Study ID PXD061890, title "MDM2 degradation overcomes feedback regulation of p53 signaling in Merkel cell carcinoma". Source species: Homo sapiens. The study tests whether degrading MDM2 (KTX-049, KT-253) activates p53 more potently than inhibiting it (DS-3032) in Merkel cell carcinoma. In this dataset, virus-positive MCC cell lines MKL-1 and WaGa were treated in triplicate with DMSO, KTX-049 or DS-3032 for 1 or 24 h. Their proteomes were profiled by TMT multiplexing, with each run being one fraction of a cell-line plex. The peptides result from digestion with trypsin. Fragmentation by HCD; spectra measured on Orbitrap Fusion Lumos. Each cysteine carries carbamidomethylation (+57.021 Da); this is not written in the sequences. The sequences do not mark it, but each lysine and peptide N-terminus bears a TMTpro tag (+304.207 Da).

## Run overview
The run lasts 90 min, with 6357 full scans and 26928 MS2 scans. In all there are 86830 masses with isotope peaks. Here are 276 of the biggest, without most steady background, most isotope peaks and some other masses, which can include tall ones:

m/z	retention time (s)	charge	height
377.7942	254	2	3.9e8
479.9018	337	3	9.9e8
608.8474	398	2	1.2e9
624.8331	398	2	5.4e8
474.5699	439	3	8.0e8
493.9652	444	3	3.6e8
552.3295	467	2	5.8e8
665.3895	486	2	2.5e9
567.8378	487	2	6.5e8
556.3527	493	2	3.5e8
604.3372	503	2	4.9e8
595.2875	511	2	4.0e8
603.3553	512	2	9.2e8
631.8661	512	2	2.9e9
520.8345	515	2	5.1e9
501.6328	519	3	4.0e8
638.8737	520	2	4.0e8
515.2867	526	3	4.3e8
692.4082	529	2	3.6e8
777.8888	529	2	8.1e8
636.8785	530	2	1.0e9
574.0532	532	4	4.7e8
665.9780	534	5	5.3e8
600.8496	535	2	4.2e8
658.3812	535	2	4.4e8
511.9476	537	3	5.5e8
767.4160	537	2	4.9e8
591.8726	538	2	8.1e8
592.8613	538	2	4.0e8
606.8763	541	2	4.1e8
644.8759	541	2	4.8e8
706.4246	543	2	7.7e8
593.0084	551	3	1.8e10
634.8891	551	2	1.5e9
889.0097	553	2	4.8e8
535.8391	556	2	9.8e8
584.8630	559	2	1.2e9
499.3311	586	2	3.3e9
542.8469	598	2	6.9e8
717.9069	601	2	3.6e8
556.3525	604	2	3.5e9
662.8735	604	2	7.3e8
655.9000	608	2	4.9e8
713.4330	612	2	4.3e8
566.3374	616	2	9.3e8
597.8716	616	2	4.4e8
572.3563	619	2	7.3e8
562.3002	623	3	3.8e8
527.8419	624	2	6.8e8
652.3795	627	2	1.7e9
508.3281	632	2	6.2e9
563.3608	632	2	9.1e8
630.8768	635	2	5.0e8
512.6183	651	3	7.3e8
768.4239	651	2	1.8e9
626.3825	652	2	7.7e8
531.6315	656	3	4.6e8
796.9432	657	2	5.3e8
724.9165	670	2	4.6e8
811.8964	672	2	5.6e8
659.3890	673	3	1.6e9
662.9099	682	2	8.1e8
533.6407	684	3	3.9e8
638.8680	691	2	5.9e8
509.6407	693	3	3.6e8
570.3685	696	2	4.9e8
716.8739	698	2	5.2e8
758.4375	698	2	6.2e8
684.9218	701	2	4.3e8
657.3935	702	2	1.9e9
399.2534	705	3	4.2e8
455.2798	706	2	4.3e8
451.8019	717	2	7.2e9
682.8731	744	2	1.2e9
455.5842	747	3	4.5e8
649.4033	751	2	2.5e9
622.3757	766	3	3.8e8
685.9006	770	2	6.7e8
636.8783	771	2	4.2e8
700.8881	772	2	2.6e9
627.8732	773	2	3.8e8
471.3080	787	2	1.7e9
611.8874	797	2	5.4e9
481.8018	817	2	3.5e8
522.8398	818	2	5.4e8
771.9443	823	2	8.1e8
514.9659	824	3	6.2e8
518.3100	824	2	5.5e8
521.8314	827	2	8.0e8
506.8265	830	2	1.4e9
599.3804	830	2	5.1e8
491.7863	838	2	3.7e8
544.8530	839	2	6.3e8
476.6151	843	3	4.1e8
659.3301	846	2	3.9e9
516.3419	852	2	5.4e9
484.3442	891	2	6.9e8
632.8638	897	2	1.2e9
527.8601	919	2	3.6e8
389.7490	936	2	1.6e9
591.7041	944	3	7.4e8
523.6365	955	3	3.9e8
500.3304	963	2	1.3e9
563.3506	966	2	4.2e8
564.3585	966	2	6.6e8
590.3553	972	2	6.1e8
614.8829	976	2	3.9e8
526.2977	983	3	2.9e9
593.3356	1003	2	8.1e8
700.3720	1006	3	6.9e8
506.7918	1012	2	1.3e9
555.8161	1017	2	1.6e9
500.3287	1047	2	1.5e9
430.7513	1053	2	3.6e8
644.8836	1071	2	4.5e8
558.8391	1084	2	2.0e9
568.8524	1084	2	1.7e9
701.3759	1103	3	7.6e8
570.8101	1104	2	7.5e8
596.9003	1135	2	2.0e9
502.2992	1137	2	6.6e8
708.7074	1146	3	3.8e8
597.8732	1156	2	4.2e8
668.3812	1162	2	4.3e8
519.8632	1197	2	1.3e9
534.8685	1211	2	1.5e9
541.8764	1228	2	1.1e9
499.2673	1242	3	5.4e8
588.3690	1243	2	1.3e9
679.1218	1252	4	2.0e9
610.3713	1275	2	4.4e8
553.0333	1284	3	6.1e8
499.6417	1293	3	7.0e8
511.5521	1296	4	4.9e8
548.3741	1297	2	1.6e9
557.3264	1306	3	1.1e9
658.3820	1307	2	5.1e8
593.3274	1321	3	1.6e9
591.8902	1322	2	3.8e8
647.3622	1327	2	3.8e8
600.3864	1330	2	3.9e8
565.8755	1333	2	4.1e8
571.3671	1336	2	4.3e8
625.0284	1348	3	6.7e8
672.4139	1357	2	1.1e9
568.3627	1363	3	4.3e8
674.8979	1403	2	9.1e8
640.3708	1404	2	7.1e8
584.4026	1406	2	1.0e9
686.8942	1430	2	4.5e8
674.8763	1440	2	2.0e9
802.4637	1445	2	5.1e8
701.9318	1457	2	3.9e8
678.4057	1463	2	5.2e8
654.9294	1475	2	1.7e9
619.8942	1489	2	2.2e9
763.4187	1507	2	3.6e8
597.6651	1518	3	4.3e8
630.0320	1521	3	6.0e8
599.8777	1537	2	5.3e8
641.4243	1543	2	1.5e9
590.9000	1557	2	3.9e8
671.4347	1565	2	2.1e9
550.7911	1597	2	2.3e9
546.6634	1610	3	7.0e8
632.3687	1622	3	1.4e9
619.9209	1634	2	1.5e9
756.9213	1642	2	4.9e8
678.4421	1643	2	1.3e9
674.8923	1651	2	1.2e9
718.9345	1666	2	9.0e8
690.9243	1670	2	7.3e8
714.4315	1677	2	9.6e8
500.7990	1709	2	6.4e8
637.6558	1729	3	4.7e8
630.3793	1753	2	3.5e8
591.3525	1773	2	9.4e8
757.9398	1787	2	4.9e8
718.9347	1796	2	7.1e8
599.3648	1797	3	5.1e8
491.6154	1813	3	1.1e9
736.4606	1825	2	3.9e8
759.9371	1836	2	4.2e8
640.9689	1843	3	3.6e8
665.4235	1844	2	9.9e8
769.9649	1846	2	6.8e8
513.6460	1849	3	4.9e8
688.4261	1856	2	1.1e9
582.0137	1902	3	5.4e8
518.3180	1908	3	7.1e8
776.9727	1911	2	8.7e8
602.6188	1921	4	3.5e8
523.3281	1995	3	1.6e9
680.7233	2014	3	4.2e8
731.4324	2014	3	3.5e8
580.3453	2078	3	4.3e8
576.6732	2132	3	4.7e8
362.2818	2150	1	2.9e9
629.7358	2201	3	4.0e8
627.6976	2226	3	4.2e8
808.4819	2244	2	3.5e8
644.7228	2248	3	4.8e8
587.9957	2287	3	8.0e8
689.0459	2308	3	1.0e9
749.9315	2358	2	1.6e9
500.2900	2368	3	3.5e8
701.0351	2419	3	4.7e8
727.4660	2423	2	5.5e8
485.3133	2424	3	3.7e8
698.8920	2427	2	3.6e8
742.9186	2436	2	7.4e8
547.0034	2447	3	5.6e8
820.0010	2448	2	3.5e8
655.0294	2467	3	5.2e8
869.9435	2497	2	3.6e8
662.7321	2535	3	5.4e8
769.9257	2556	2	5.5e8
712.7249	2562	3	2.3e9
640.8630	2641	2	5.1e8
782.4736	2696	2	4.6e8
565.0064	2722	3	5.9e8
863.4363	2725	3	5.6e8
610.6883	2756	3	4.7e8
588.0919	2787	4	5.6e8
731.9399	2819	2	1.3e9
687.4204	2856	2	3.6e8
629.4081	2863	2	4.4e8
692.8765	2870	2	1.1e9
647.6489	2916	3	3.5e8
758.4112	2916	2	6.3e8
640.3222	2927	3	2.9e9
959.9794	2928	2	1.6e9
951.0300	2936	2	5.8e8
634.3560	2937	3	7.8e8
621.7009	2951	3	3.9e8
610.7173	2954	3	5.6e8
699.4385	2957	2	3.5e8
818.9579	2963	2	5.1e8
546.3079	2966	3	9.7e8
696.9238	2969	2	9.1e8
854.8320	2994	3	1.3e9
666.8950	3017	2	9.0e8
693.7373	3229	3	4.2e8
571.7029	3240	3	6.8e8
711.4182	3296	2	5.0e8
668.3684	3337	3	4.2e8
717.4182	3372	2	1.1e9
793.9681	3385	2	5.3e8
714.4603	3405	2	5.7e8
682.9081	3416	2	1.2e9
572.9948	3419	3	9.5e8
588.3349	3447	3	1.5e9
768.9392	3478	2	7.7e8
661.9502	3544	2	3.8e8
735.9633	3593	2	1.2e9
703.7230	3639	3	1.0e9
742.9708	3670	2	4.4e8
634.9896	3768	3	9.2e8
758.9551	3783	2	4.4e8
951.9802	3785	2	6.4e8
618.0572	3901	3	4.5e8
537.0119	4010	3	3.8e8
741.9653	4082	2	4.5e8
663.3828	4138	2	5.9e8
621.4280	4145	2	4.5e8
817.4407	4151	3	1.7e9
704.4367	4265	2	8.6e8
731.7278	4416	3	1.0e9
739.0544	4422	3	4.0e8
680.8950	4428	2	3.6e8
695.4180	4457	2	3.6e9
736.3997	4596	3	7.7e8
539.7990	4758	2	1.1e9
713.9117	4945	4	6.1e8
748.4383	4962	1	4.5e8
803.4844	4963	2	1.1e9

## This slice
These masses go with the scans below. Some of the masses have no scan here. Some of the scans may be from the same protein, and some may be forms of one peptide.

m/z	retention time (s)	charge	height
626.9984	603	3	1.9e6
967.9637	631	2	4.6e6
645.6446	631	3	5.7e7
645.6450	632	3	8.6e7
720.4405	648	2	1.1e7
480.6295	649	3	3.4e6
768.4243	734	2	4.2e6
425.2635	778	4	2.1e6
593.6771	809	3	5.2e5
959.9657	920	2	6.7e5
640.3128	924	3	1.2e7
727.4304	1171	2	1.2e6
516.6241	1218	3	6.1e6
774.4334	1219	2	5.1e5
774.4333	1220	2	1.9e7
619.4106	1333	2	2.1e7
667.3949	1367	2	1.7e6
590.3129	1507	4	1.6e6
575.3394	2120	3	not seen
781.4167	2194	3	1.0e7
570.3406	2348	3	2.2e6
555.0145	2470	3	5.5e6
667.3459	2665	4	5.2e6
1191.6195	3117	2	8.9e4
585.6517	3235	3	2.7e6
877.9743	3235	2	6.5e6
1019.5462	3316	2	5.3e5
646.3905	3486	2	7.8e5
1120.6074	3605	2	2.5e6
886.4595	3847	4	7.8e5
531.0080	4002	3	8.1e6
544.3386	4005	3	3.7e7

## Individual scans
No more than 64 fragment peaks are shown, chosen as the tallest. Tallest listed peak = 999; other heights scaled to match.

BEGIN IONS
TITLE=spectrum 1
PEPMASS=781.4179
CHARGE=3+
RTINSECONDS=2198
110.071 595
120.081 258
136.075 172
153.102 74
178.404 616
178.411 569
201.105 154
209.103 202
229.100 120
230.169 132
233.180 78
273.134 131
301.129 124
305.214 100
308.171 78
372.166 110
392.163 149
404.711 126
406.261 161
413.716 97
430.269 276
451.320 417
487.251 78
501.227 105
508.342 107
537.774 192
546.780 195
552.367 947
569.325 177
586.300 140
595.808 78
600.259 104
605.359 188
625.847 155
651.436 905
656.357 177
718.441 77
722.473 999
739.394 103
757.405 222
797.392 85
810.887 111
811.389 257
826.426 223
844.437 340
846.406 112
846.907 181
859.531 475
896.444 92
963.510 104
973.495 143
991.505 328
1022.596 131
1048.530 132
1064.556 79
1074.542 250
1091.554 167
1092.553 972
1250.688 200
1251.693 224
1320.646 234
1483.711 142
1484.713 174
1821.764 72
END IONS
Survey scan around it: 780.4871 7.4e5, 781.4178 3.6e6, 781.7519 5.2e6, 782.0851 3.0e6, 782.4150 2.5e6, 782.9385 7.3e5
Call: TYSTSFTPMYHAVTK (secure, 99%)
Protein: Glutathione reductase, mitochondrial (GSR, P00390)
What each peak is: 451.320 -> y1 | 552.367 -> y2 | 651.436 -> y3 | 722.473 -> y4 | 859.531 -> y5 | 430.269 -> y5++ | 1022.596 -> y6 | 1250.688 -> y8 | 625.847 -> y8++ | 406.261 -> b1 | 569.325 -> b2 | 656.357 -> b3 | 757.405 -> b4 | 844.437 -> b5 | 991.505 -> b6 | 1092.553 -> b7 | 1320.646 -> b9 | 1483.711 -> b10 | 810.887 -> b11++ | 846.406 -> b12++ | 739.394 -> b4-H2O | 826.426 -> b5-H2O | 973.495 -> b6-H2O | 1074.542 -> b7-H2O | 963.510 -> a6 | 1064.556 -> a7 | 201.105 -> internal-PM-CO | 209.103 -> internal-HA | 229.100 -> internal-PM | 273.134 -> internal-YH-CO | 301.129 -> internal-YH | 308.171 -> internal-HAV | 372.166 -> internal-YHA | 392.163 -> internal-PMY | 600.259 -> internal-PMYHA | 110.071 -> H immonium | 120.081 -> F immonium | 136.075 -> Y immonium | 305.214 -> cleaved tag | 846.907 -> b12++ isotope | 1251.693 -> y8 isotope | 1484.713 -> b10 isotope

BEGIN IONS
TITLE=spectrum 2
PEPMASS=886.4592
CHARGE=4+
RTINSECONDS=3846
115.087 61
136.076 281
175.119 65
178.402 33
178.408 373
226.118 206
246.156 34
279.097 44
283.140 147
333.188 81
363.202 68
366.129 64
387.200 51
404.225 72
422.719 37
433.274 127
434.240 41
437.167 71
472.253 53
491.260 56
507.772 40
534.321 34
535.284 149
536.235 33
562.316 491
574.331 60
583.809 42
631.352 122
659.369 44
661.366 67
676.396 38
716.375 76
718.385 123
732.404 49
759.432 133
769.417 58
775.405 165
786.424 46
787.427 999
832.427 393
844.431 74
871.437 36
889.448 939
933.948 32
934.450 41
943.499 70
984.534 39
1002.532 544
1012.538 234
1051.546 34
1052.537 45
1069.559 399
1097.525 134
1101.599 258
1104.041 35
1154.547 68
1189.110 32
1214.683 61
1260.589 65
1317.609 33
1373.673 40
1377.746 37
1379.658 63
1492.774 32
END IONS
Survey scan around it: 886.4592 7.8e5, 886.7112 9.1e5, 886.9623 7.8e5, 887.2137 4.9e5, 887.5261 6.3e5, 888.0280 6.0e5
Call: QEPQPQGPPPAAGAVASYDYLVIGGGSGGLASAR (secure, 99%)
Protein: Glutathione reductase, mitochondrial (GSR, P00390)
What each peak is: 175.119 -> y1 | 246.156 -> y2 | 333.188 -> y3 | 404.225 -> y4 | 574.331 -> y6 | 631.352 -> y7 | 718.385 -> y8 | 775.405 -> y9 | 832.427 -> y10 | 889.448 -> y11 | 1002.532 -> y12 | 1101.599 -> y13 | 1214.683 -> y14 | 1377.746 -> y15 | 1492.774 -> y16 | 1189.110 -> y26++ | 433.274 -> b1 | 562.316 -> b2 | 659.369 -> b3 | 787.427 -> b4 | 1012.538 -> b6 | 1069.559 -> b7 | 387.200 -> y4-NH3 | 871.437 -> y11-H2O | 769.417 -> b4-H2O | 1051.546 -> b7-H2O | 1052.537 -> b7-NH3 | 534.321 -> a2 | 759.432 -> a4 | 226.118 -> internal-PQ | 279.097 -> internal-YD | 283.140 -> internal-PQG | 363.202 -> internal-PPPA | 366.129 -> internal-SYD | 434.240 -> internal-PPPAA | 437.167 -> internal-ASYD | 491.260 -> internal-PPPAAG | 136.076 -> Y immonium

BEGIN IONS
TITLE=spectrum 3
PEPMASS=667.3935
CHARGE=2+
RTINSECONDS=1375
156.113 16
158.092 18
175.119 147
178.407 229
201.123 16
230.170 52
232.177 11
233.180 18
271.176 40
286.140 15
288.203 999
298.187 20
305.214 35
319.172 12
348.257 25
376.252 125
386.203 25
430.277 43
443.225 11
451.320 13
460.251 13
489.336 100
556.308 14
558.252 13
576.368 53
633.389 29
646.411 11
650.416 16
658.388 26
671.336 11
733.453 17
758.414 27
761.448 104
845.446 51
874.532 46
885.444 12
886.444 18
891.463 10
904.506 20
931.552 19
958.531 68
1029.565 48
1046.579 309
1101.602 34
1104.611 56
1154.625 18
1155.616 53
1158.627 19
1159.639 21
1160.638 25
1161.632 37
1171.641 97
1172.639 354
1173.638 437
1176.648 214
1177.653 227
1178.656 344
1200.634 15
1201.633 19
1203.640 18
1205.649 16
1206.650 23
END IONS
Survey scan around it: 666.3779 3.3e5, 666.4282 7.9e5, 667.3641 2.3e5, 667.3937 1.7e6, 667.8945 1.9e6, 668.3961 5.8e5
Call: AISGQLGDIR (secure, 99%)
Protein: Protein piccolo (PCLO, Q9Y6V0)
What each peak is: 175.119 -> y1 | 288.203 -> y2 | 460.251 -> y4 | 758.414 -> y7 | 845.446 -> y8 | 958.531 -> y9 | 376.252 -> b1 | 489.336 -> b2 | 576.368 -> b3 | 633.389 -> b4 | 761.448 -> b5 | 874.532 -> b6 | 931.552 -> b7 | 1046.579 -> b8 | 158.092 -> y1-NH3 | 271.176 -> y2-NH3 | 386.203 -> y3-NH3 | 443.225 -> y4-NH3 | 556.308 -> y5-NH3 | 348.257 -> a1 | 733.453 -> a5 | 658.388 -> precursor-H2O++ | 201.123 -> internal-IS | 286.140 -> internal-LGD | 305.214 -> cleaved tag

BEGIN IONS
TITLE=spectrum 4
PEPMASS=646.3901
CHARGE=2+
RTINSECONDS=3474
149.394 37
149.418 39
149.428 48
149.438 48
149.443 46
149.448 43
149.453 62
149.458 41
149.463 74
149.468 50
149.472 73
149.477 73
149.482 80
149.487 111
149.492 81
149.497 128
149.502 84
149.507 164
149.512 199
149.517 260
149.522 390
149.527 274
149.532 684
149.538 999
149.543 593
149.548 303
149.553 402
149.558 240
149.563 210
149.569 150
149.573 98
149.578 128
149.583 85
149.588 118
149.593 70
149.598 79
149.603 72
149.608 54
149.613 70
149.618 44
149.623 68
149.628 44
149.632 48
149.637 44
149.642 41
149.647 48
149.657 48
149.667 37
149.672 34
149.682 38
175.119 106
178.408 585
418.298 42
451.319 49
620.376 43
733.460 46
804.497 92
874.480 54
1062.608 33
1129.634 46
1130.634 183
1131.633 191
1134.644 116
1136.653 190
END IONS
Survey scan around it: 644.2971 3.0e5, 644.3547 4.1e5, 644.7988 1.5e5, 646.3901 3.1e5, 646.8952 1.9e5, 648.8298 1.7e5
Call: LMALALAER (probable, 90%)
Protein: Rho GTPase-activating protein 33 (ARHGAP33, O14559)
What each peak is: 175.119 -> y1 | 874.480 -> y8 | 418.298 -> b1 | 620.376 -> b3 | 733.460 -> b4 | 804.497 -> b5

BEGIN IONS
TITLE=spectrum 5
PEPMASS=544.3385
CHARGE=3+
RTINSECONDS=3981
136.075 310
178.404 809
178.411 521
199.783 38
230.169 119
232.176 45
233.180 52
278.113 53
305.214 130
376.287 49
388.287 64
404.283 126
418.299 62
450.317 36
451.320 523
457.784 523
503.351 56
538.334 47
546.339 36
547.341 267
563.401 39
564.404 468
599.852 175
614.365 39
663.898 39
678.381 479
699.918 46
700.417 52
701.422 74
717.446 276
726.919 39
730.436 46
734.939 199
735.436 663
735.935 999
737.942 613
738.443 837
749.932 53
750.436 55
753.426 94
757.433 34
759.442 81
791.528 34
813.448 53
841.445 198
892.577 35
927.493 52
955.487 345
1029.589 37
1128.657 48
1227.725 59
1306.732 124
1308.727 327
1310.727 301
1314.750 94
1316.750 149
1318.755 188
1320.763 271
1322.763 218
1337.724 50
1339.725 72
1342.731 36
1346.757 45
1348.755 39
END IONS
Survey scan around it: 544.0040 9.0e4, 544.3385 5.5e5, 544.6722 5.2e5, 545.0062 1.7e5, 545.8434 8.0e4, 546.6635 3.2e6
Call: unknown

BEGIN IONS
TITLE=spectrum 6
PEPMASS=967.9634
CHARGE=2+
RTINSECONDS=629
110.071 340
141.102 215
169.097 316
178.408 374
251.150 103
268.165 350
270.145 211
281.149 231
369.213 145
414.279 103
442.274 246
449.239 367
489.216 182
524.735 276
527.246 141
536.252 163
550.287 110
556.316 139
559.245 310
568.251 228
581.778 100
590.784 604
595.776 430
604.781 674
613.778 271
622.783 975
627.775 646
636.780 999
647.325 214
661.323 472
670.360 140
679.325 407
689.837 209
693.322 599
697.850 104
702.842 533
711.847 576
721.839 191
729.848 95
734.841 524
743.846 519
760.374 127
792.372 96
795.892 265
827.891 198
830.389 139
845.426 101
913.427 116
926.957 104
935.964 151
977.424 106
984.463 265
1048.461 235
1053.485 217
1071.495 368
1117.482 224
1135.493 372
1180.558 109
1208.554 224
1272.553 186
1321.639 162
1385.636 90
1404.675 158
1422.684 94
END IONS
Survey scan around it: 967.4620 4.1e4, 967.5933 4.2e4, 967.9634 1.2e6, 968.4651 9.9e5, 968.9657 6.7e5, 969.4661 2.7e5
Call: HNNCM[+15.9949]ASHLTPAVY (secure, 99%)
Protein: Creatine kinase U-type, mitochondrial (CKMT1A, P12532)
What each peak is: 281.149 -> y2 | 449.239 -> y4 | 550.287 -> y5 | 442.274 -> b1 | 556.316 -> b2 | 670.360 -> b3 | 830.389 -> b4 | 977.424 -> b5 | 1048.461 -> b6 | 1135.493 -> b7 | 568.251 -> b7++ | 1272.553 -> b8 | 636.780 -> b8++ | 1385.636 -> b9 | 693.322 -> b9++ | 743.846 -> b10++ | 792.372 -> b11++ | 827.891 -> b12++ | 913.427 -> b5-CH4SO | 984.463 -> b6-CH4SO | 1071.495 -> b7-CH4SO | 1117.482 -> b7-H2O | 559.245 -> b7-H2O++ | 1208.554 -> b8-CH4SO | 627.775 -> b8-H2O++ | 1321.639 -> b9-CH4SO | 1422.684 -> b10-CH4SO | 734.841 -> b10-H2O++ | 414.279 -> a1 | 935.964 -> precursor-CH4SO++ | 268.165 -> internal-PAV | 270.145 -> internal-TPA | 369.213 -> internal-TPAV | 110.071 -> H immonium

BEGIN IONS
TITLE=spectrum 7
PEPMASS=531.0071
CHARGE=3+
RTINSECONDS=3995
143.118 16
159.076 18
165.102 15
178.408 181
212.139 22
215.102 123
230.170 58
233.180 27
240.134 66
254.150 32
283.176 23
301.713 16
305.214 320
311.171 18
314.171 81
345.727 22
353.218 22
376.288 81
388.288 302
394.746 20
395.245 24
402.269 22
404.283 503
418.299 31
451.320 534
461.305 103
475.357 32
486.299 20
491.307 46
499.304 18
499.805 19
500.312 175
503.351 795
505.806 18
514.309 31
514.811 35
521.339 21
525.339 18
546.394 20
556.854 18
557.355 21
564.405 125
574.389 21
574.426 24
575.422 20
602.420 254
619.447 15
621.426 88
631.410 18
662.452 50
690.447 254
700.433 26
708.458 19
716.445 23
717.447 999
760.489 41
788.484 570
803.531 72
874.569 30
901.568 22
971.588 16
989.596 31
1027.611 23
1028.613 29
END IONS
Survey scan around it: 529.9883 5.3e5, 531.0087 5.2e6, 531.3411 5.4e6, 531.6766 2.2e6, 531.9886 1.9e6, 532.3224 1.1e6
Call: VVVDALS[-18.0106]GLK (probable, 90%)
Protein: Creatine kinase U-type, mitochondrial (CKMT1A, P12532)
What each peak is: 451.320 -> y1 | 564.405 -> y2 | 621.426 -> y3 | 690.447 -> y4 | 345.727 -> y4++ | 803.531 -> y5 | 402.269 -> y5++ | 874.569 -> y6 | 989.596 -> y7 | 404.283 -> b1 | 503.351 -> b2 | 602.420 -> b3 | 717.447 -> b4 | 788.484 -> b5 | 901.568 -> b6 | 1027.611 -> b8 | 546.394 -> y2-H2O | 971.588 -> y7-H2O | 486.299 -> y7-H2O++ | 376.288 -> a1 | 475.357 -> a2 | 574.426 -> a3 | 760.489 -> a5 | 215.102 -> internal-VD | 240.134 -> internal-LS[-18.0106]G | 254.150 -> internal-ALS[-18.0106] | 311.171 -> internal-ALS[-18.0106]G | 314.171 -> internal-VVD | 353.218 -> internal-LS[-18.0106]GL | 305.214 -> cleaved tag | 1028.613 -> b8 isotope

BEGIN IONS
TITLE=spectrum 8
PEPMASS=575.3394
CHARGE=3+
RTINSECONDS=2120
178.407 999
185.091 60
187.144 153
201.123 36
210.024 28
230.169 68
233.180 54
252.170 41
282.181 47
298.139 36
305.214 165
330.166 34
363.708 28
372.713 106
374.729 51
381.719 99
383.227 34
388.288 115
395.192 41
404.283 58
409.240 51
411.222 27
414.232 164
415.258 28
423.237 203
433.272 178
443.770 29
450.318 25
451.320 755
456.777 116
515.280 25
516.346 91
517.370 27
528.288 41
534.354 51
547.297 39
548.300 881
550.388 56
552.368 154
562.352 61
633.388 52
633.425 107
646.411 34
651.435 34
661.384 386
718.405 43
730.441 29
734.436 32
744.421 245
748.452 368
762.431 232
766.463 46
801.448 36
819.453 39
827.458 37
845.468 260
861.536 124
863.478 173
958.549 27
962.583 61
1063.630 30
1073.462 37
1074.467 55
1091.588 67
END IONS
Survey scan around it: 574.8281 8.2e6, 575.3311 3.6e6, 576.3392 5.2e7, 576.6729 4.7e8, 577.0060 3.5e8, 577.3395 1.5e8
Call: no confident match

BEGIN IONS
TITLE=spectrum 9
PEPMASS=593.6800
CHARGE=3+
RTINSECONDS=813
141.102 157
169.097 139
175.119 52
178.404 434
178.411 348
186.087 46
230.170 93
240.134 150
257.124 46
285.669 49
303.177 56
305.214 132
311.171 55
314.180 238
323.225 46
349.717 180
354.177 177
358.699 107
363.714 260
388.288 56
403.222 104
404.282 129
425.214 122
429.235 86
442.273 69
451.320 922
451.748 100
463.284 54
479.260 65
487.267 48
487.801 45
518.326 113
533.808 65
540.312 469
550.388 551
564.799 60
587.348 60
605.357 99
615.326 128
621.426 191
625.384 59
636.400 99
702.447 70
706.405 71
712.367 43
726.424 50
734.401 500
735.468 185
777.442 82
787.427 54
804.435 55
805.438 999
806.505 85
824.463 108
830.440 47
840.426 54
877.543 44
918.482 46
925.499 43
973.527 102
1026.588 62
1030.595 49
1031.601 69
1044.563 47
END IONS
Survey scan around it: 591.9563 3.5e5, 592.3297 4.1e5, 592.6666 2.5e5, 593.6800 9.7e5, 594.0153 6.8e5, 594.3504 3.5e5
Call: VNSEAPAANAVK (secure, 99%)
Protein: PDZ domain-containing protein 2 (PDZD2, O15018)
What each peak is: 451.320 -> y1 | 550.388 -> y2 | 621.426 -> y3 | 735.468 -> y4 | 806.505 -> y5 | 877.543 -> y6 | 487.801 -> y7++ | 404.282 -> b1 | 518.326 -> b2 | 605.357 -> b3 | 734.401 -> b4 | 805.438 -> b5 | 973.527 -> b7 | 1044.563 -> b8 | 587.348 -> b3-H2O | 787.427 -> b5-H2O | 706.405 -> a4 | 777.442 -> a5 | 141.102 -> internal-AP-CO | 169.097 -> internal-AP | 186.087 -> internal-AN | 240.134 -> internal-APA | 257.124 -> internal-AAN | 311.171 -> internal-APAA | 354.177 -> internal-PAAN | 425.214 -> internal-PAANA | 305.214 -> cleaved tag

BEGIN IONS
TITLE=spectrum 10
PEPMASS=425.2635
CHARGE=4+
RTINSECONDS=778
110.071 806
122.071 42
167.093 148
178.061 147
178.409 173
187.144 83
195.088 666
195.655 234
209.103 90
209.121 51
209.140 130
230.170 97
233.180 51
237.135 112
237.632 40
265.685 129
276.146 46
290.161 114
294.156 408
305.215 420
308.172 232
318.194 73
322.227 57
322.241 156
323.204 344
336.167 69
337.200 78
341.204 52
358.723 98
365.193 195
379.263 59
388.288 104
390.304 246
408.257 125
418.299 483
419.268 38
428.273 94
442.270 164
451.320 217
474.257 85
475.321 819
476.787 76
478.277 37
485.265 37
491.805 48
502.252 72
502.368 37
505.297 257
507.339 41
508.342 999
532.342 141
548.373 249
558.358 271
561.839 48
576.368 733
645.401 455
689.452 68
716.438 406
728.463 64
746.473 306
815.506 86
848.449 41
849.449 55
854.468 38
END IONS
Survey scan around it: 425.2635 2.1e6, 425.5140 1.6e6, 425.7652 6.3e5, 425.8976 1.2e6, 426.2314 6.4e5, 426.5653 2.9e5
Call: IGTIGHVAHGK (secure, 99%)
Protein: Eukaryotic translation initiation factor 2 subunit 3B (EIF2S3B, Q2VIR3) (or a close relative)
What each peak is: 451.320 -> y1 | 508.342 -> y2 | 645.401 -> y3 | 323.204 -> y3++ | 716.438 -> y4 | 358.723 -> y4++ | 815.506 -> y5 | 408.257 -> y5++ | 476.787 -> y6++ | 318.194 -> y6+++ | 505.297 -> y7++ | 337.200 -> y7+++ | 561.839 -> y8++ | 418.299 -> b1 | 475.321 -> b2 | 576.368 -> b3 | 689.452 -> b4 | 746.473 -> b5 | 442.270 -> b6++ | 491.805 -> b7++ | 558.358 -> b3-H2O | 728.463 -> b5-H2O | 390.304 -> a1 | 548.373 -> a3 | 167.093 -> internal-GH-CO | 195.088 -> internal-GH | 209.103 -> internal-AH | 209.140 -> internal-HV-CO | 237.135 -> internal-HV | 294.156 -> internal-GHV | 308.172 -> internal-IGH | 365.193 -> internal-GHVA | 110.071 -> H immonium | 305.215 -> cleaved tag

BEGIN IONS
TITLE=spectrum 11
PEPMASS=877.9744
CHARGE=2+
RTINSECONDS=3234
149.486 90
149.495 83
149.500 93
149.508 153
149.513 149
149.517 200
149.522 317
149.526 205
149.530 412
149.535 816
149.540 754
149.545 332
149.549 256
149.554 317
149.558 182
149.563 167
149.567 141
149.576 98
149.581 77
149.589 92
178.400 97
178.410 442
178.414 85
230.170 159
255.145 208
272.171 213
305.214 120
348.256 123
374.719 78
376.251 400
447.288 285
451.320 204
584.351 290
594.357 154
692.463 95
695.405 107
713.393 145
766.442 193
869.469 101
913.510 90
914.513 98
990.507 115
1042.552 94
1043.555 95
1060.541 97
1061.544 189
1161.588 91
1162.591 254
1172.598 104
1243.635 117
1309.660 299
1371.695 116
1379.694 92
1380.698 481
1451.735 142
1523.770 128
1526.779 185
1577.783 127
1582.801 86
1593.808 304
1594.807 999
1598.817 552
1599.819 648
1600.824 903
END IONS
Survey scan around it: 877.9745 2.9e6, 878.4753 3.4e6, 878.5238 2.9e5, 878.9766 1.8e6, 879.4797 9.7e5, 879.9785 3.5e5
Call: AAFTAFEEAQLPR (secure, 99%)
Protein: Coiled-coil domain-containing protein 124 (CCDC124, Q96CT7)
What each peak is: 272.171 -> y2 | 584.351 -> y5 | 713.393 -> y6 | 1060.541 -> y9 | 1161.588 -> y10 | 1379.694 -> y12 | 376.251 -> b1 | 447.288 -> b2 | 594.357 -> b3 | 695.405 -> b4 | 766.442 -> b5 | 913.510 -> b6 | 1042.552 -> b7 | 255.145 -> y2-NH3 | 348.256 -> a1 | 305.214 -> cleaved tag | 914.513 -> b6 isotope | 1043.555 -> b7 isotope

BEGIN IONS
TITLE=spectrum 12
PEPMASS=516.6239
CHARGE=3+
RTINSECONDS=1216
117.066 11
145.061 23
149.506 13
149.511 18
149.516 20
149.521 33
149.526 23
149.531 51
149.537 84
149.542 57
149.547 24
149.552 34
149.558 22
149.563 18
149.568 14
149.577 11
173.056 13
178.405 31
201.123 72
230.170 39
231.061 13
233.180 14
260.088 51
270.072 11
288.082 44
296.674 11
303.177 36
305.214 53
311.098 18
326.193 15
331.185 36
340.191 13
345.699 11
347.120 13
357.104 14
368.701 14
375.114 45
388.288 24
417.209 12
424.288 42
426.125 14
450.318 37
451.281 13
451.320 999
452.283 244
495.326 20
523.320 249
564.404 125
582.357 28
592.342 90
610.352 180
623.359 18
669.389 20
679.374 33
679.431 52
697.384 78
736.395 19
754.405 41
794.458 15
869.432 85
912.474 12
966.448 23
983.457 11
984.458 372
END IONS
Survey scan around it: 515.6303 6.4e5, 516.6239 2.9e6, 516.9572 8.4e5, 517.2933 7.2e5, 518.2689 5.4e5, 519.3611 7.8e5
Call: FASSGDDIK (secure, 99%)
Protein: Protein NEDD1 (NEDD1, Q8NHV4)
What each peak is: 451.320 -> y1 | 564.404 -> y2 | 679.431 -> y3 | 794.458 -> y4 | 452.283 -> b1 | 523.320 -> b2 | 610.352 -> b3 | 697.384 -> b4 | 754.405 -> b5 | 869.432 -> b6 | 984.458 -> b7 | 592.342 -> b3-H2O | 679.374 -> b4-H2O | 736.395 -> b5-H2O | 966.448 -> b7-H2O | 424.288 -> a1 | 495.326 -> a2 | 582.357 -> a3 | 669.389 -> a4 | 117.066 -> internal-SG-CO | 145.061 -> internal-SG | 173.056 -> internal-GD | 231.061 -> internal-DD | 260.088 -> internal-SGD | 288.082 -> internal-GDD | 347.120 -> internal-SSGD | 375.114 -> internal-SGDD | 305.214 -> cleaved tag

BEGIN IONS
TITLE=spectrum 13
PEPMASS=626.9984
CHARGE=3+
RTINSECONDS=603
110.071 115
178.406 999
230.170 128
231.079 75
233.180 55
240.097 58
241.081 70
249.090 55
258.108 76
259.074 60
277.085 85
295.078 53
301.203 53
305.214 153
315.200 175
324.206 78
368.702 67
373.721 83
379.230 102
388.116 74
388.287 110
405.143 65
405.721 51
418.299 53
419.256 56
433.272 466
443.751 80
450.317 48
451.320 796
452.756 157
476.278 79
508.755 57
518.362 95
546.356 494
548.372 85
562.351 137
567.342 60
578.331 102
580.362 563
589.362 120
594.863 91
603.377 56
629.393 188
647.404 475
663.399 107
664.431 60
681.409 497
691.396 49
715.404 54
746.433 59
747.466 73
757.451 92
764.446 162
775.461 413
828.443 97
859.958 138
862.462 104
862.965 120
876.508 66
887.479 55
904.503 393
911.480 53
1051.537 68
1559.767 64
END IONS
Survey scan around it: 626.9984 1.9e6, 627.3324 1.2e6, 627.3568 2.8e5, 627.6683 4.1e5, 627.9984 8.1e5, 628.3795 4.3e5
Call: QLTQEM[+15.9949]M[+15.9949]TEK (secure, 99%)
Protein: Kinectin (KTN1, Q86UP2)
What each peak is: 451.320 -> y1 | 580.362 -> y2 | 681.409 -> y3 | 828.443 -> y4 | 433.272 -> b1 | 546.356 -> b2 | 647.404 -> b3 | 775.461 -> b4 | 904.503 -> b5 | 1051.537 -> b6 | 562.351 -> y2-H2O | 663.399 -> y3-H2O | 764.446 -> y4-CH4SO | 405.721 -> y4-H2O++ | 911.480 -> y5-CH4SO | 629.393 -> b3-H2O | 757.451 -> b4-H2O | 887.479 -> b5-NH3 | 518.362 -> a2 | 747.466 -> a4 | 876.508 -> a5 | 231.079 -> internal-M[+15.9949]T-H2O | 240.097 -> internal-QE-H2O | 249.090 -> internal-M[+15.9949]T | 258.108 -> internal-QE | 259.074 -> internal-EM[+15.9949]-H2O | 277.085 -> internal-EM[+15.9949] | 295.078 -> internal-M[+15.9949]M[+15.9949] | 405.143 -> internal-QEM[+15.9949] | 305.214 -> cleaved tag

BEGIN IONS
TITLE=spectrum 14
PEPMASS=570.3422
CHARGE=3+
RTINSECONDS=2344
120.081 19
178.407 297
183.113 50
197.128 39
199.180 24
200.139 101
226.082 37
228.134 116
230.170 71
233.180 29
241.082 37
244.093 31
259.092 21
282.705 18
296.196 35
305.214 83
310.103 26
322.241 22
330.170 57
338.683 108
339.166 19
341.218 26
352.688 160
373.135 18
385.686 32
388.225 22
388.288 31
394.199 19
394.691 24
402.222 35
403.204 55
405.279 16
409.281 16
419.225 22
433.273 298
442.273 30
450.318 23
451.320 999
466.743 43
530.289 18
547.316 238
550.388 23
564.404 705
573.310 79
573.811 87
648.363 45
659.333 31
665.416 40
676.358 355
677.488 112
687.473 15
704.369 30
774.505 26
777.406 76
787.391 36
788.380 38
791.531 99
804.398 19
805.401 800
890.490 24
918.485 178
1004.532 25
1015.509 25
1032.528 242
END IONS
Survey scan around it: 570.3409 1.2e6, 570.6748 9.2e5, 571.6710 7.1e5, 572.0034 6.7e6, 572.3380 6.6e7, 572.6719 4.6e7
Call: QNEELNLLK (secure, 99%)
Protein: Kinectin (KTN1, Q86UP2)
What each peak is: 451.320 -> y1 | 564.404 -> y2 | 282.705 -> y2++ | 677.488 -> y3 | 791.531 -> y4 | 433.273 -> b1 | 547.316 -> b2 | 676.358 -> b3 | 805.401 -> b4 | 918.485 -> b5 | 1032.528 -> b6 | 774.505 -> y4-NH3 | 530.289 -> b2-NH3 | 659.333 -> b3-NH3 | 787.391 -> b4-H2O | 788.380 -> b4-NH3 | 1015.509 -> b6-NH3 | 405.279 -> a1 | 648.363 -> a3 | 777.406 -> a4 | 890.490 -> a5 | 1004.532 -> a6 | 200.139 -> internal-LN-CO | 226.082 -> internal-NE-H2O | 228.134 -> internal-LN | 241.082 -> internal-EE-H2O | 244.093 -> internal-NE | 259.092 -> internal-EE | 341.218 -> internal-LNL | 373.135 -> internal-NEE | 305.214 -> cleaved tag

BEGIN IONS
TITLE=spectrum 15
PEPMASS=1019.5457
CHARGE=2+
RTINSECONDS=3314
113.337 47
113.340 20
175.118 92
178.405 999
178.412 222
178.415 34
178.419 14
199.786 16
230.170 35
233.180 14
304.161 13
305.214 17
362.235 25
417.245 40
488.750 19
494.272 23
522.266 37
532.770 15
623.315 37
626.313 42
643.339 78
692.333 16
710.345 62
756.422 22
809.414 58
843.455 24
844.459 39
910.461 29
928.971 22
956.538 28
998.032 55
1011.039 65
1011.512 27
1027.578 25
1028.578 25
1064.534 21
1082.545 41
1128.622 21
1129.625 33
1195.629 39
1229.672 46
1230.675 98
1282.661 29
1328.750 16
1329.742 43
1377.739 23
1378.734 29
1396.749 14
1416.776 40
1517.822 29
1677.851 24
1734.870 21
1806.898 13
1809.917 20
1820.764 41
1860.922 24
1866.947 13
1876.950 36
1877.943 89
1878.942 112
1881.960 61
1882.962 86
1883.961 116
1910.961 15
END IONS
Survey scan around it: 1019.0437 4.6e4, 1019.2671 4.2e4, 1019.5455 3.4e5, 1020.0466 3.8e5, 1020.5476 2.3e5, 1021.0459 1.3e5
Call: GCTSVTTALSLPELER (secure, 99%)
Protein: Inactive tyrosine-protein kinase PEAK1 (PEAK1, Q9H792)
What each peak is: 175.118 -> y1 | 304.161 -> y2 | 417.245 -> y3 | 643.339 -> y5 | 756.422 -> y6 | 843.455 -> y7 | 956.538 -> y8 | 1027.578 -> y9 | 1128.622 -> y10 | 1229.672 -> y11 | 1328.750 -> y12 | 362.235 -> b1 | 522.266 -> b2 | 623.315 -> b3 | 710.345 -> b4 | 809.414 -> b5 | 910.461 -> b6 | 1011.512 -> b7 | 1082.545 -> b8 | 1195.629 -> b9 | 1282.661 -> b10 | 626.313 -> y5-NH3 | 692.333 -> b4-H2O | 1064.534 -> b8-H2O | 1377.739 -> b11-H2O | 494.272 -> a2 | 305.214 -> cleaved tag | 1028.578 -> y9 isotope | 1378.734 -> b11-H2O isotope

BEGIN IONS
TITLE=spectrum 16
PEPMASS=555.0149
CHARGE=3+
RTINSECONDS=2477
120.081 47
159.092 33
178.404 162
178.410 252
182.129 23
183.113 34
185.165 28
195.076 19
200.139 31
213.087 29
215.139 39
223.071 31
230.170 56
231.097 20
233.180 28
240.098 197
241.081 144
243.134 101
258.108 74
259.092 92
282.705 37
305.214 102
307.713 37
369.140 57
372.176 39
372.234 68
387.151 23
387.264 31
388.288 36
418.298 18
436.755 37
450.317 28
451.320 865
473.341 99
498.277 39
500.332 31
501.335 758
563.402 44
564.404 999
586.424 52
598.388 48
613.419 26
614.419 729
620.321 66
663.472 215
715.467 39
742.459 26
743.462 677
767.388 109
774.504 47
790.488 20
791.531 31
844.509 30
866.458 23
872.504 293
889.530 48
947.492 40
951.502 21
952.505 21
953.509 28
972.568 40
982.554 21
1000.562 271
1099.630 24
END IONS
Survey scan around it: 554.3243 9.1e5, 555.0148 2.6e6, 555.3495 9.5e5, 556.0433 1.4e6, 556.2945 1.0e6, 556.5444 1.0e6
Call: PVLEEQVIK (secure, 99%)
Protein: Kinectin (KTN1, Q86UP2)
What each peak is: 451.320 -> y1 | 564.404 -> y2 | 282.705 -> y2++ | 663.472 -> y3 | 791.531 -> y4 | 501.335 -> b2 | 614.419 -> b3 | 743.462 -> b4 | 872.504 -> b5 | 1000.562 -> b6 | 1099.630 -> b7 | 774.504 -> y4-NH3 | 982.554 -> b6-H2O | 473.341 -> a2 | 586.424 -> a3 | 715.467 -> a4 | 844.509 -> a5 | 972.568 -> a6 | 215.139 -> internal-LE-CO | 231.097 -> internal-EE-CO | 240.098 -> internal-EQ-H2O | 241.081 -> internal-EE-H2O | 243.134 -> internal-LE | 258.108 -> internal-EQ | 259.092 -> internal-EE | 369.140 -> internal-EEQ-H2O | 372.176 -> internal-LEE | 387.151 -> internal-EEQ | 305.214 -> cleaved tag

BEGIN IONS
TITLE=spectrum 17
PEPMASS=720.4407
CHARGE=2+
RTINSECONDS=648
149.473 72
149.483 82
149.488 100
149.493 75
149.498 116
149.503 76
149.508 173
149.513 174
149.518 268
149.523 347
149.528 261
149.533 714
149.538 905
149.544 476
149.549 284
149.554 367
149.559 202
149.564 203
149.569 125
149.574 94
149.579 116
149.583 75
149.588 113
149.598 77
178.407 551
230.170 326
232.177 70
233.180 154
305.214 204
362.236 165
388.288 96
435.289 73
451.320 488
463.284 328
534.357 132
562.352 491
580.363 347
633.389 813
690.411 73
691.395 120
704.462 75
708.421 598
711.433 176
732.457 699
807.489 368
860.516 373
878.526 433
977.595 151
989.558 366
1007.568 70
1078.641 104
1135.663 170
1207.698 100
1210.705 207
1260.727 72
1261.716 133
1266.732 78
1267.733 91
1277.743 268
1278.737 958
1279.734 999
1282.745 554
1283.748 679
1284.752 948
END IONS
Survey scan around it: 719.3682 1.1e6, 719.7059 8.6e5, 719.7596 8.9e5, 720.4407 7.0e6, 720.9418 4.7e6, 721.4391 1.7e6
Call: GTVAVQEK (secure, 99%)
Protein: Protein NEDD1 (NEDD1, Q8NHV4)
What each peak is: 451.320 -> y1 | 580.363 -> y2 | 708.421 -> y3 | 807.489 -> y4 | 878.526 -> y5 | 977.595 -> y6 | 1078.641 -> y7 | 362.236 -> b1 | 463.284 -> b2 | 562.352 -> b3 | 633.389 -> b4 | 732.457 -> b5 | 860.516 -> b6 | 989.558 -> b7 | 690.411 -> y3-H2O | 691.395 -> y3-NH3 | 435.289 -> a2 | 534.357 -> a3 | 704.462 -> a5 | 711.433 -> precursor-H2O++ | 305.214 -> cleaved tag

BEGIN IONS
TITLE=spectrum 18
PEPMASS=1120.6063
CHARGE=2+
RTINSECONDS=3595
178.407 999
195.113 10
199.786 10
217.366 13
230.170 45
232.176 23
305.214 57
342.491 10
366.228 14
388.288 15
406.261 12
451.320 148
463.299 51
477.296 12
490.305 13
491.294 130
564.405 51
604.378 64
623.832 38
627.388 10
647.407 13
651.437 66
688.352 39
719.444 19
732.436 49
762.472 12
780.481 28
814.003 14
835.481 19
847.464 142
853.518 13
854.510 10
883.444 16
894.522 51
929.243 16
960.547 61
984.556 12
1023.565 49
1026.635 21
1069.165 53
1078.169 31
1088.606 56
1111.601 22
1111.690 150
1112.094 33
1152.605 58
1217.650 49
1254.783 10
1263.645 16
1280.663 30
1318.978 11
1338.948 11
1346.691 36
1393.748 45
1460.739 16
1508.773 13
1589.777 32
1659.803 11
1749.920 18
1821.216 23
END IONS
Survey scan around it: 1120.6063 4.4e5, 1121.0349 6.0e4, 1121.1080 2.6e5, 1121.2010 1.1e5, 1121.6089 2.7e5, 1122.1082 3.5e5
Call: WLQDLQEENESLK (secure, 99%)
Protein: Kinectin (KTN1, Q86UP2)
What each peak is: 451.320 -> y1 | 564.405 -> y2 | 651.437 -> y3 | 780.481 -> y4 | 894.522 -> y5 | 1023.565 -> y6 | 1152.605 -> y7 | 1280.663 -> y8 | 1393.748 -> y9 | 1508.773 -> y10 | 1749.920 -> y12 | 491.294 -> b1 | 604.378 -> b2 | 732.436 -> b3 | 847.464 -> b4 | 960.547 -> b5 | 1088.606 -> b6 | 1217.650 -> b7 | 1346.691 -> b8 | 1460.739 -> b9 | 1589.777 -> b10 | 762.472 -> y4-H2O | 1263.645 -> y8-NH3 | 463.299 -> a1 | 1111.601 -> precursor-H2O++ | 1112.094 -> precursor-NH3++ | 305.214 -> cleaved tag

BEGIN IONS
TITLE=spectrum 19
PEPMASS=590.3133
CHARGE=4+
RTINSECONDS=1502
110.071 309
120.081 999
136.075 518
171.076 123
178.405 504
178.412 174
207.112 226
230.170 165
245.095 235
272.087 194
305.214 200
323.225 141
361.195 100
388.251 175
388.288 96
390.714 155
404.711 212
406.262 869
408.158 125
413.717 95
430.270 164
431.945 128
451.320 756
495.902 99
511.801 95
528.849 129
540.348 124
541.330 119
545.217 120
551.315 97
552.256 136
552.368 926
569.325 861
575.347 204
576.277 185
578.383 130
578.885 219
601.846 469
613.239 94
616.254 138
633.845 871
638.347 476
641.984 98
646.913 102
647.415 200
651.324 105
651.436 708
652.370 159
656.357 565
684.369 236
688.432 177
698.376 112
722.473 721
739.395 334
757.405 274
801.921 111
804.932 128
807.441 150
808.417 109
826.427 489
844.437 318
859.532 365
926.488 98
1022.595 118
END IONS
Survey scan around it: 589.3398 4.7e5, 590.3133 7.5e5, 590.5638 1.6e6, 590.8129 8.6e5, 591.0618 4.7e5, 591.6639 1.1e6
Against scan 1, this peptide measures about 15.99 Da heavier. Recurring here: scan 1's b5, y1, y2, y3, y4, y5, y5++ and y6. Moved by the same mass, divided by the ion's charge: scan 1's y8++ to 633.845.
Call: TYSTSFTPM[+15.9949]YHAVTK (secure, 99%)
Protein: Glutathione reductase, mitochondrial (GSR, P00390)
What each peak is: 451.320 -> y1 | 552.368 -> y2 | 651.436 -> y3 | 722.473 -> y4 | 859.532 -> y5 | 430.270 -> y5++ | 1022.595 -> y6 | 511.801 -> y6++ | 633.845 -> y8++ | 684.369 -> y9++ | 406.262 -> b1 | 569.325 -> b2 | 656.357 -> b3 | 757.405 -> b4 | 844.437 -> b5 | 601.846 -> y8-CH4SO++ | 652.370 -> y9-CH4SO++ | 551.315 -> b2-H2O | 638.347 -> b3-H2O | 739.395 -> b4-H2O | 826.427 -> b5-H2O | 541.330 -> a2 | 245.095 -> internal-PM[+15.9949] | 408.158 -> internal-PM[+15.9949]Y | 545.217 -> internal-PM[+15.9949]YH | 616.254 -> internal-PM[+15.9949]YHA | 110.071 -> H immonium | 120.081 -> F immonium | 136.075 -> Y immonium | 305.214 -> cleaved tag

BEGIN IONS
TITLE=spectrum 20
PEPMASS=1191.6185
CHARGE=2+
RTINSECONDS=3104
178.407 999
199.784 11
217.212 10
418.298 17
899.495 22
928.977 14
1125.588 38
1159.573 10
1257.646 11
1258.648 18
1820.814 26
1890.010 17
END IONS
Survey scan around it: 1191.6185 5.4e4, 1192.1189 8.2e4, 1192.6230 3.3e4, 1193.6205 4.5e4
Call: not identified

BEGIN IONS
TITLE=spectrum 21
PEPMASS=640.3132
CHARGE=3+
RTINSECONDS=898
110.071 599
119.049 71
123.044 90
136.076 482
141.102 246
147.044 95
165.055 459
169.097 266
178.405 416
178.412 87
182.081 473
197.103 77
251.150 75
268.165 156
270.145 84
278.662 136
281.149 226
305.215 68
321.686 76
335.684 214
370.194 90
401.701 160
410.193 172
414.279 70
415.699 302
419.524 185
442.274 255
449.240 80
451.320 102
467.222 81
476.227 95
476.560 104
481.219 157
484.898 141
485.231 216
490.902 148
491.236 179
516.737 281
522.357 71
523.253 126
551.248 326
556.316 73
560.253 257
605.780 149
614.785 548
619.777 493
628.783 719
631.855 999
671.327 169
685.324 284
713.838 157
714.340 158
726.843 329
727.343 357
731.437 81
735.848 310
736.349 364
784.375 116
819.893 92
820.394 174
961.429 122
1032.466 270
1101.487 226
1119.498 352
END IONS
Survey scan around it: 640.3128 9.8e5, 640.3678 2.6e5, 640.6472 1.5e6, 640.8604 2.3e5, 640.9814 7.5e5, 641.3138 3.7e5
Relative to scan 6, the neutral mass is about 15.99 Da lighter. Recurring here: that scan's b1, b2, y2 and y4. Shifted by that mass, divided by the ion's charge: scan 6's b5 to 961.429, b6 to 1032.466, b7 to 1119.498, b7++ to 560.253, b8++ to 628.783.
Call: HNNCMASHLTPAVY (secure, 99%)
Protein: Creatine kinase U-type, mitochondrial (CKMT1A, P12532)
What each peak is: 182.081 -> y1 | 281.149 -> y2 | 449.240 -> y4 | 442.274 -> b1 | 556.316 -> b2 | 278.662 -> b2++ | 335.684 -> b3++ | 415.699 -> b4++ | 961.429 -> b5 | 481.219 -> b5++ | 1032.466 -> b6 | 516.737 -> b6++ | 1119.498 -> b7 | 560.253 -> b7++ | 628.783 -> b8++ | 685.324 -> b9++ | 735.848 -> b10++ | 784.375 -> b11++ | 819.893 -> b12++ | 1101.487 -> b7-H2O | 551.248 -> b7-H2O++ | 619.777 -> b8-H2O++ | 726.843 -> b10-H2O++ | 414.279 -> a1 | 141.102 -> internal-PA-CO | 169.097 -> internal-PA | 251.150 -> internal-HL | 268.165 -> internal-PAV | 270.145 -> internal-TPA | 110.071 -> H immonium | 136.076 -> Y immonium | 305.215 -> cleaved tag | 727.343 -> b10-H2O++ isotope | 736.349 -> b10++ isotope | 820.394 -> b12++ isotope

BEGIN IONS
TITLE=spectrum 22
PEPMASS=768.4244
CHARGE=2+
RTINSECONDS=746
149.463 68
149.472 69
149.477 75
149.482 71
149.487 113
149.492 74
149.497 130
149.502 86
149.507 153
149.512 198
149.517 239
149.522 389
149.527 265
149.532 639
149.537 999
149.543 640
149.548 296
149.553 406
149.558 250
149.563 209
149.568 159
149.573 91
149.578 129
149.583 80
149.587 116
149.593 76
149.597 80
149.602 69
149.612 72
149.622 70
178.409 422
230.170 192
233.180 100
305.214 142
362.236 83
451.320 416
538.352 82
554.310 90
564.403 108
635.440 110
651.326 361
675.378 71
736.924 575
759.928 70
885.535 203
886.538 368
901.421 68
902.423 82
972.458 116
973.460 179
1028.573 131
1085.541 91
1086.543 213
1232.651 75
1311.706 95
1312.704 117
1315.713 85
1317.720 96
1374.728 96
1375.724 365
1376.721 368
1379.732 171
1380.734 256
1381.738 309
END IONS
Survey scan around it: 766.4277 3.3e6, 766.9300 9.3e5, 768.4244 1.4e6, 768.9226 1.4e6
Call: no peptide assigned

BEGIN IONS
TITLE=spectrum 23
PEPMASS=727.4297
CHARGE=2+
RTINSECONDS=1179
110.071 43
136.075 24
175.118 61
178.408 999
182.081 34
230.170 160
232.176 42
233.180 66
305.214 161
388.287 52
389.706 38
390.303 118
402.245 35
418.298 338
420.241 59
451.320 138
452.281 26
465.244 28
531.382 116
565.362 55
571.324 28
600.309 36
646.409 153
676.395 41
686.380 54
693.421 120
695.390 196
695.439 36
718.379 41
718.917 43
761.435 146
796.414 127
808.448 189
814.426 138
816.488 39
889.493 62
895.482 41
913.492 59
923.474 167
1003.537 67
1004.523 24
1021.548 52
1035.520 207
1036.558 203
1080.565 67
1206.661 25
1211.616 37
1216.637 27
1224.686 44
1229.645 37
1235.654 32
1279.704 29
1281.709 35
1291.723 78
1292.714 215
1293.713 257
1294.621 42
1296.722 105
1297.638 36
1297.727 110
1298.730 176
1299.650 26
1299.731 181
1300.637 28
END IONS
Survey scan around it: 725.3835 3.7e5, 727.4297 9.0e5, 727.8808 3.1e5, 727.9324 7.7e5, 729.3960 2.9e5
Call: ILN[+0.9840]DQNK (secure, 99%)
Protein: Kinectin (KTN1, Q86UP2)
What each peak is: 451.320 -> y1 | 565.362 -> y2 | 693.421 -> y3 | 808.448 -> y4 | 923.474 -> y5 | 1036.558 -> y6 | 418.298 -> b1 | 531.382 -> b2 | 646.409 -> b3 | 761.435 -> b4 | 889.493 -> b5 | 1003.537 -> b6 | 676.395 -> y3-NH3 | 390.303 -> a1 | 718.917 -> precursor-NH3++ | 305.214 -> cleaved tag

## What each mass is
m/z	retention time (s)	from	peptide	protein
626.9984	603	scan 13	QLTQEM[+15.9949]M[+15.9949]TEK	KTN1
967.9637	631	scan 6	HNNCM[+15.9949]ASHLTPAVY	CKMT1A
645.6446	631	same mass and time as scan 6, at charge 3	HNNCM[+15.9949]ASHLTPAVY	CKMT1A
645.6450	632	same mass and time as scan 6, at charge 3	HNNCM[+15.9949]ASHLTPAVY	CKMT1A
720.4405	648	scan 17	GTVAVQEK	NEDD1
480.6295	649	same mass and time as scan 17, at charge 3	GTVAVQEK	NEDD1
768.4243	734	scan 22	unlabelled	-
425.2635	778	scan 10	IGTIGHVAHGK	EIF2S3B (or a close relative)
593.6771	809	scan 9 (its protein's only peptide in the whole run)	VNSEAPAANAVK	PDZD2 (rests on one peptide)
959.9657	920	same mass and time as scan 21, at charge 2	HNNCMASHLTPAVY	CKMT1A
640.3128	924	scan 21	HNNCMASHLTPAVY	CKMT1A
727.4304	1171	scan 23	ILN[+0.9840]DQNK	KTN1
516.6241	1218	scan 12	FASSGDDIK	NEDD1
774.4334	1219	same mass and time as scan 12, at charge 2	FASSGDDIK	NEDD1
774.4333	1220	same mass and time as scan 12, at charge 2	FASSGDDIK	NEDD1
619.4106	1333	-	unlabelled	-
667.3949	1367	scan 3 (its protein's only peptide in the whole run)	AISGQLGDIR	PCLO (rests on one peptide)
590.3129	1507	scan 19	TYSTSFTPM[+15.9949]YHAVTK	GSR
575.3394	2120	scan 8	unlabelled	-
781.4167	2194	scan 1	TYSTSFTPMYHAVTK	GSR
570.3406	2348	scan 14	QNEELNLLK	KTN1
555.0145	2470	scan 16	PVLEEQVIK	KTN1
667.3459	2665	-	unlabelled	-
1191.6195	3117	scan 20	unlabelled	-
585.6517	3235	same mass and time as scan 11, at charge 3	AAFTAFEEAQLPR	CCDC124
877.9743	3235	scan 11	AAFTAFEEAQLPR	CCDC124
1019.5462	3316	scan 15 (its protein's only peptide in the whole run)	GCTSVTTALSLPELER	PEAK1 (rests on one peptide)
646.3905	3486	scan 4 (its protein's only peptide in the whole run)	LMALALAER	ARHGAP33 (rests on one peptide)
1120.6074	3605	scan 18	WLQDLQEENESLK	KTN1
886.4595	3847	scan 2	QEPQPQGPPPAAGAVASYDYLVIGGGSGGLASAR	GSR
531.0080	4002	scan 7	VVVDALS[-18.0106]GLK	CKMT1A
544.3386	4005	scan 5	unlabelled	-

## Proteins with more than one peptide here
- Scans 1, 2 and 19: 2 peptides of Glutathione reductase, mitochondrial (GSR, P00390). These scans cover residues 48-81 and 442-456 of its 522 residues.
- Scans 6, 7 and 21: 2 peptides of Creatine kinase U-type, mitochondrial (CKMT1A, P12532). These scans cover residues 59-72 and 190-199 of its 417 residues.
- Scans 12 and 17: 2 peptides of Protein NEDD1 (NEDD1, Q8NHV4). These scans cover residues 7-15 and 364-371 of its 660 residues.
- Scans 13, 14, 16, 18 and 23: 5 peptides of Kinectin (KTN1, Q86UP2). These scans cover residues 123-131, 357-366, 702-708, 896-908 and 1251-1259 of its 1357 residues.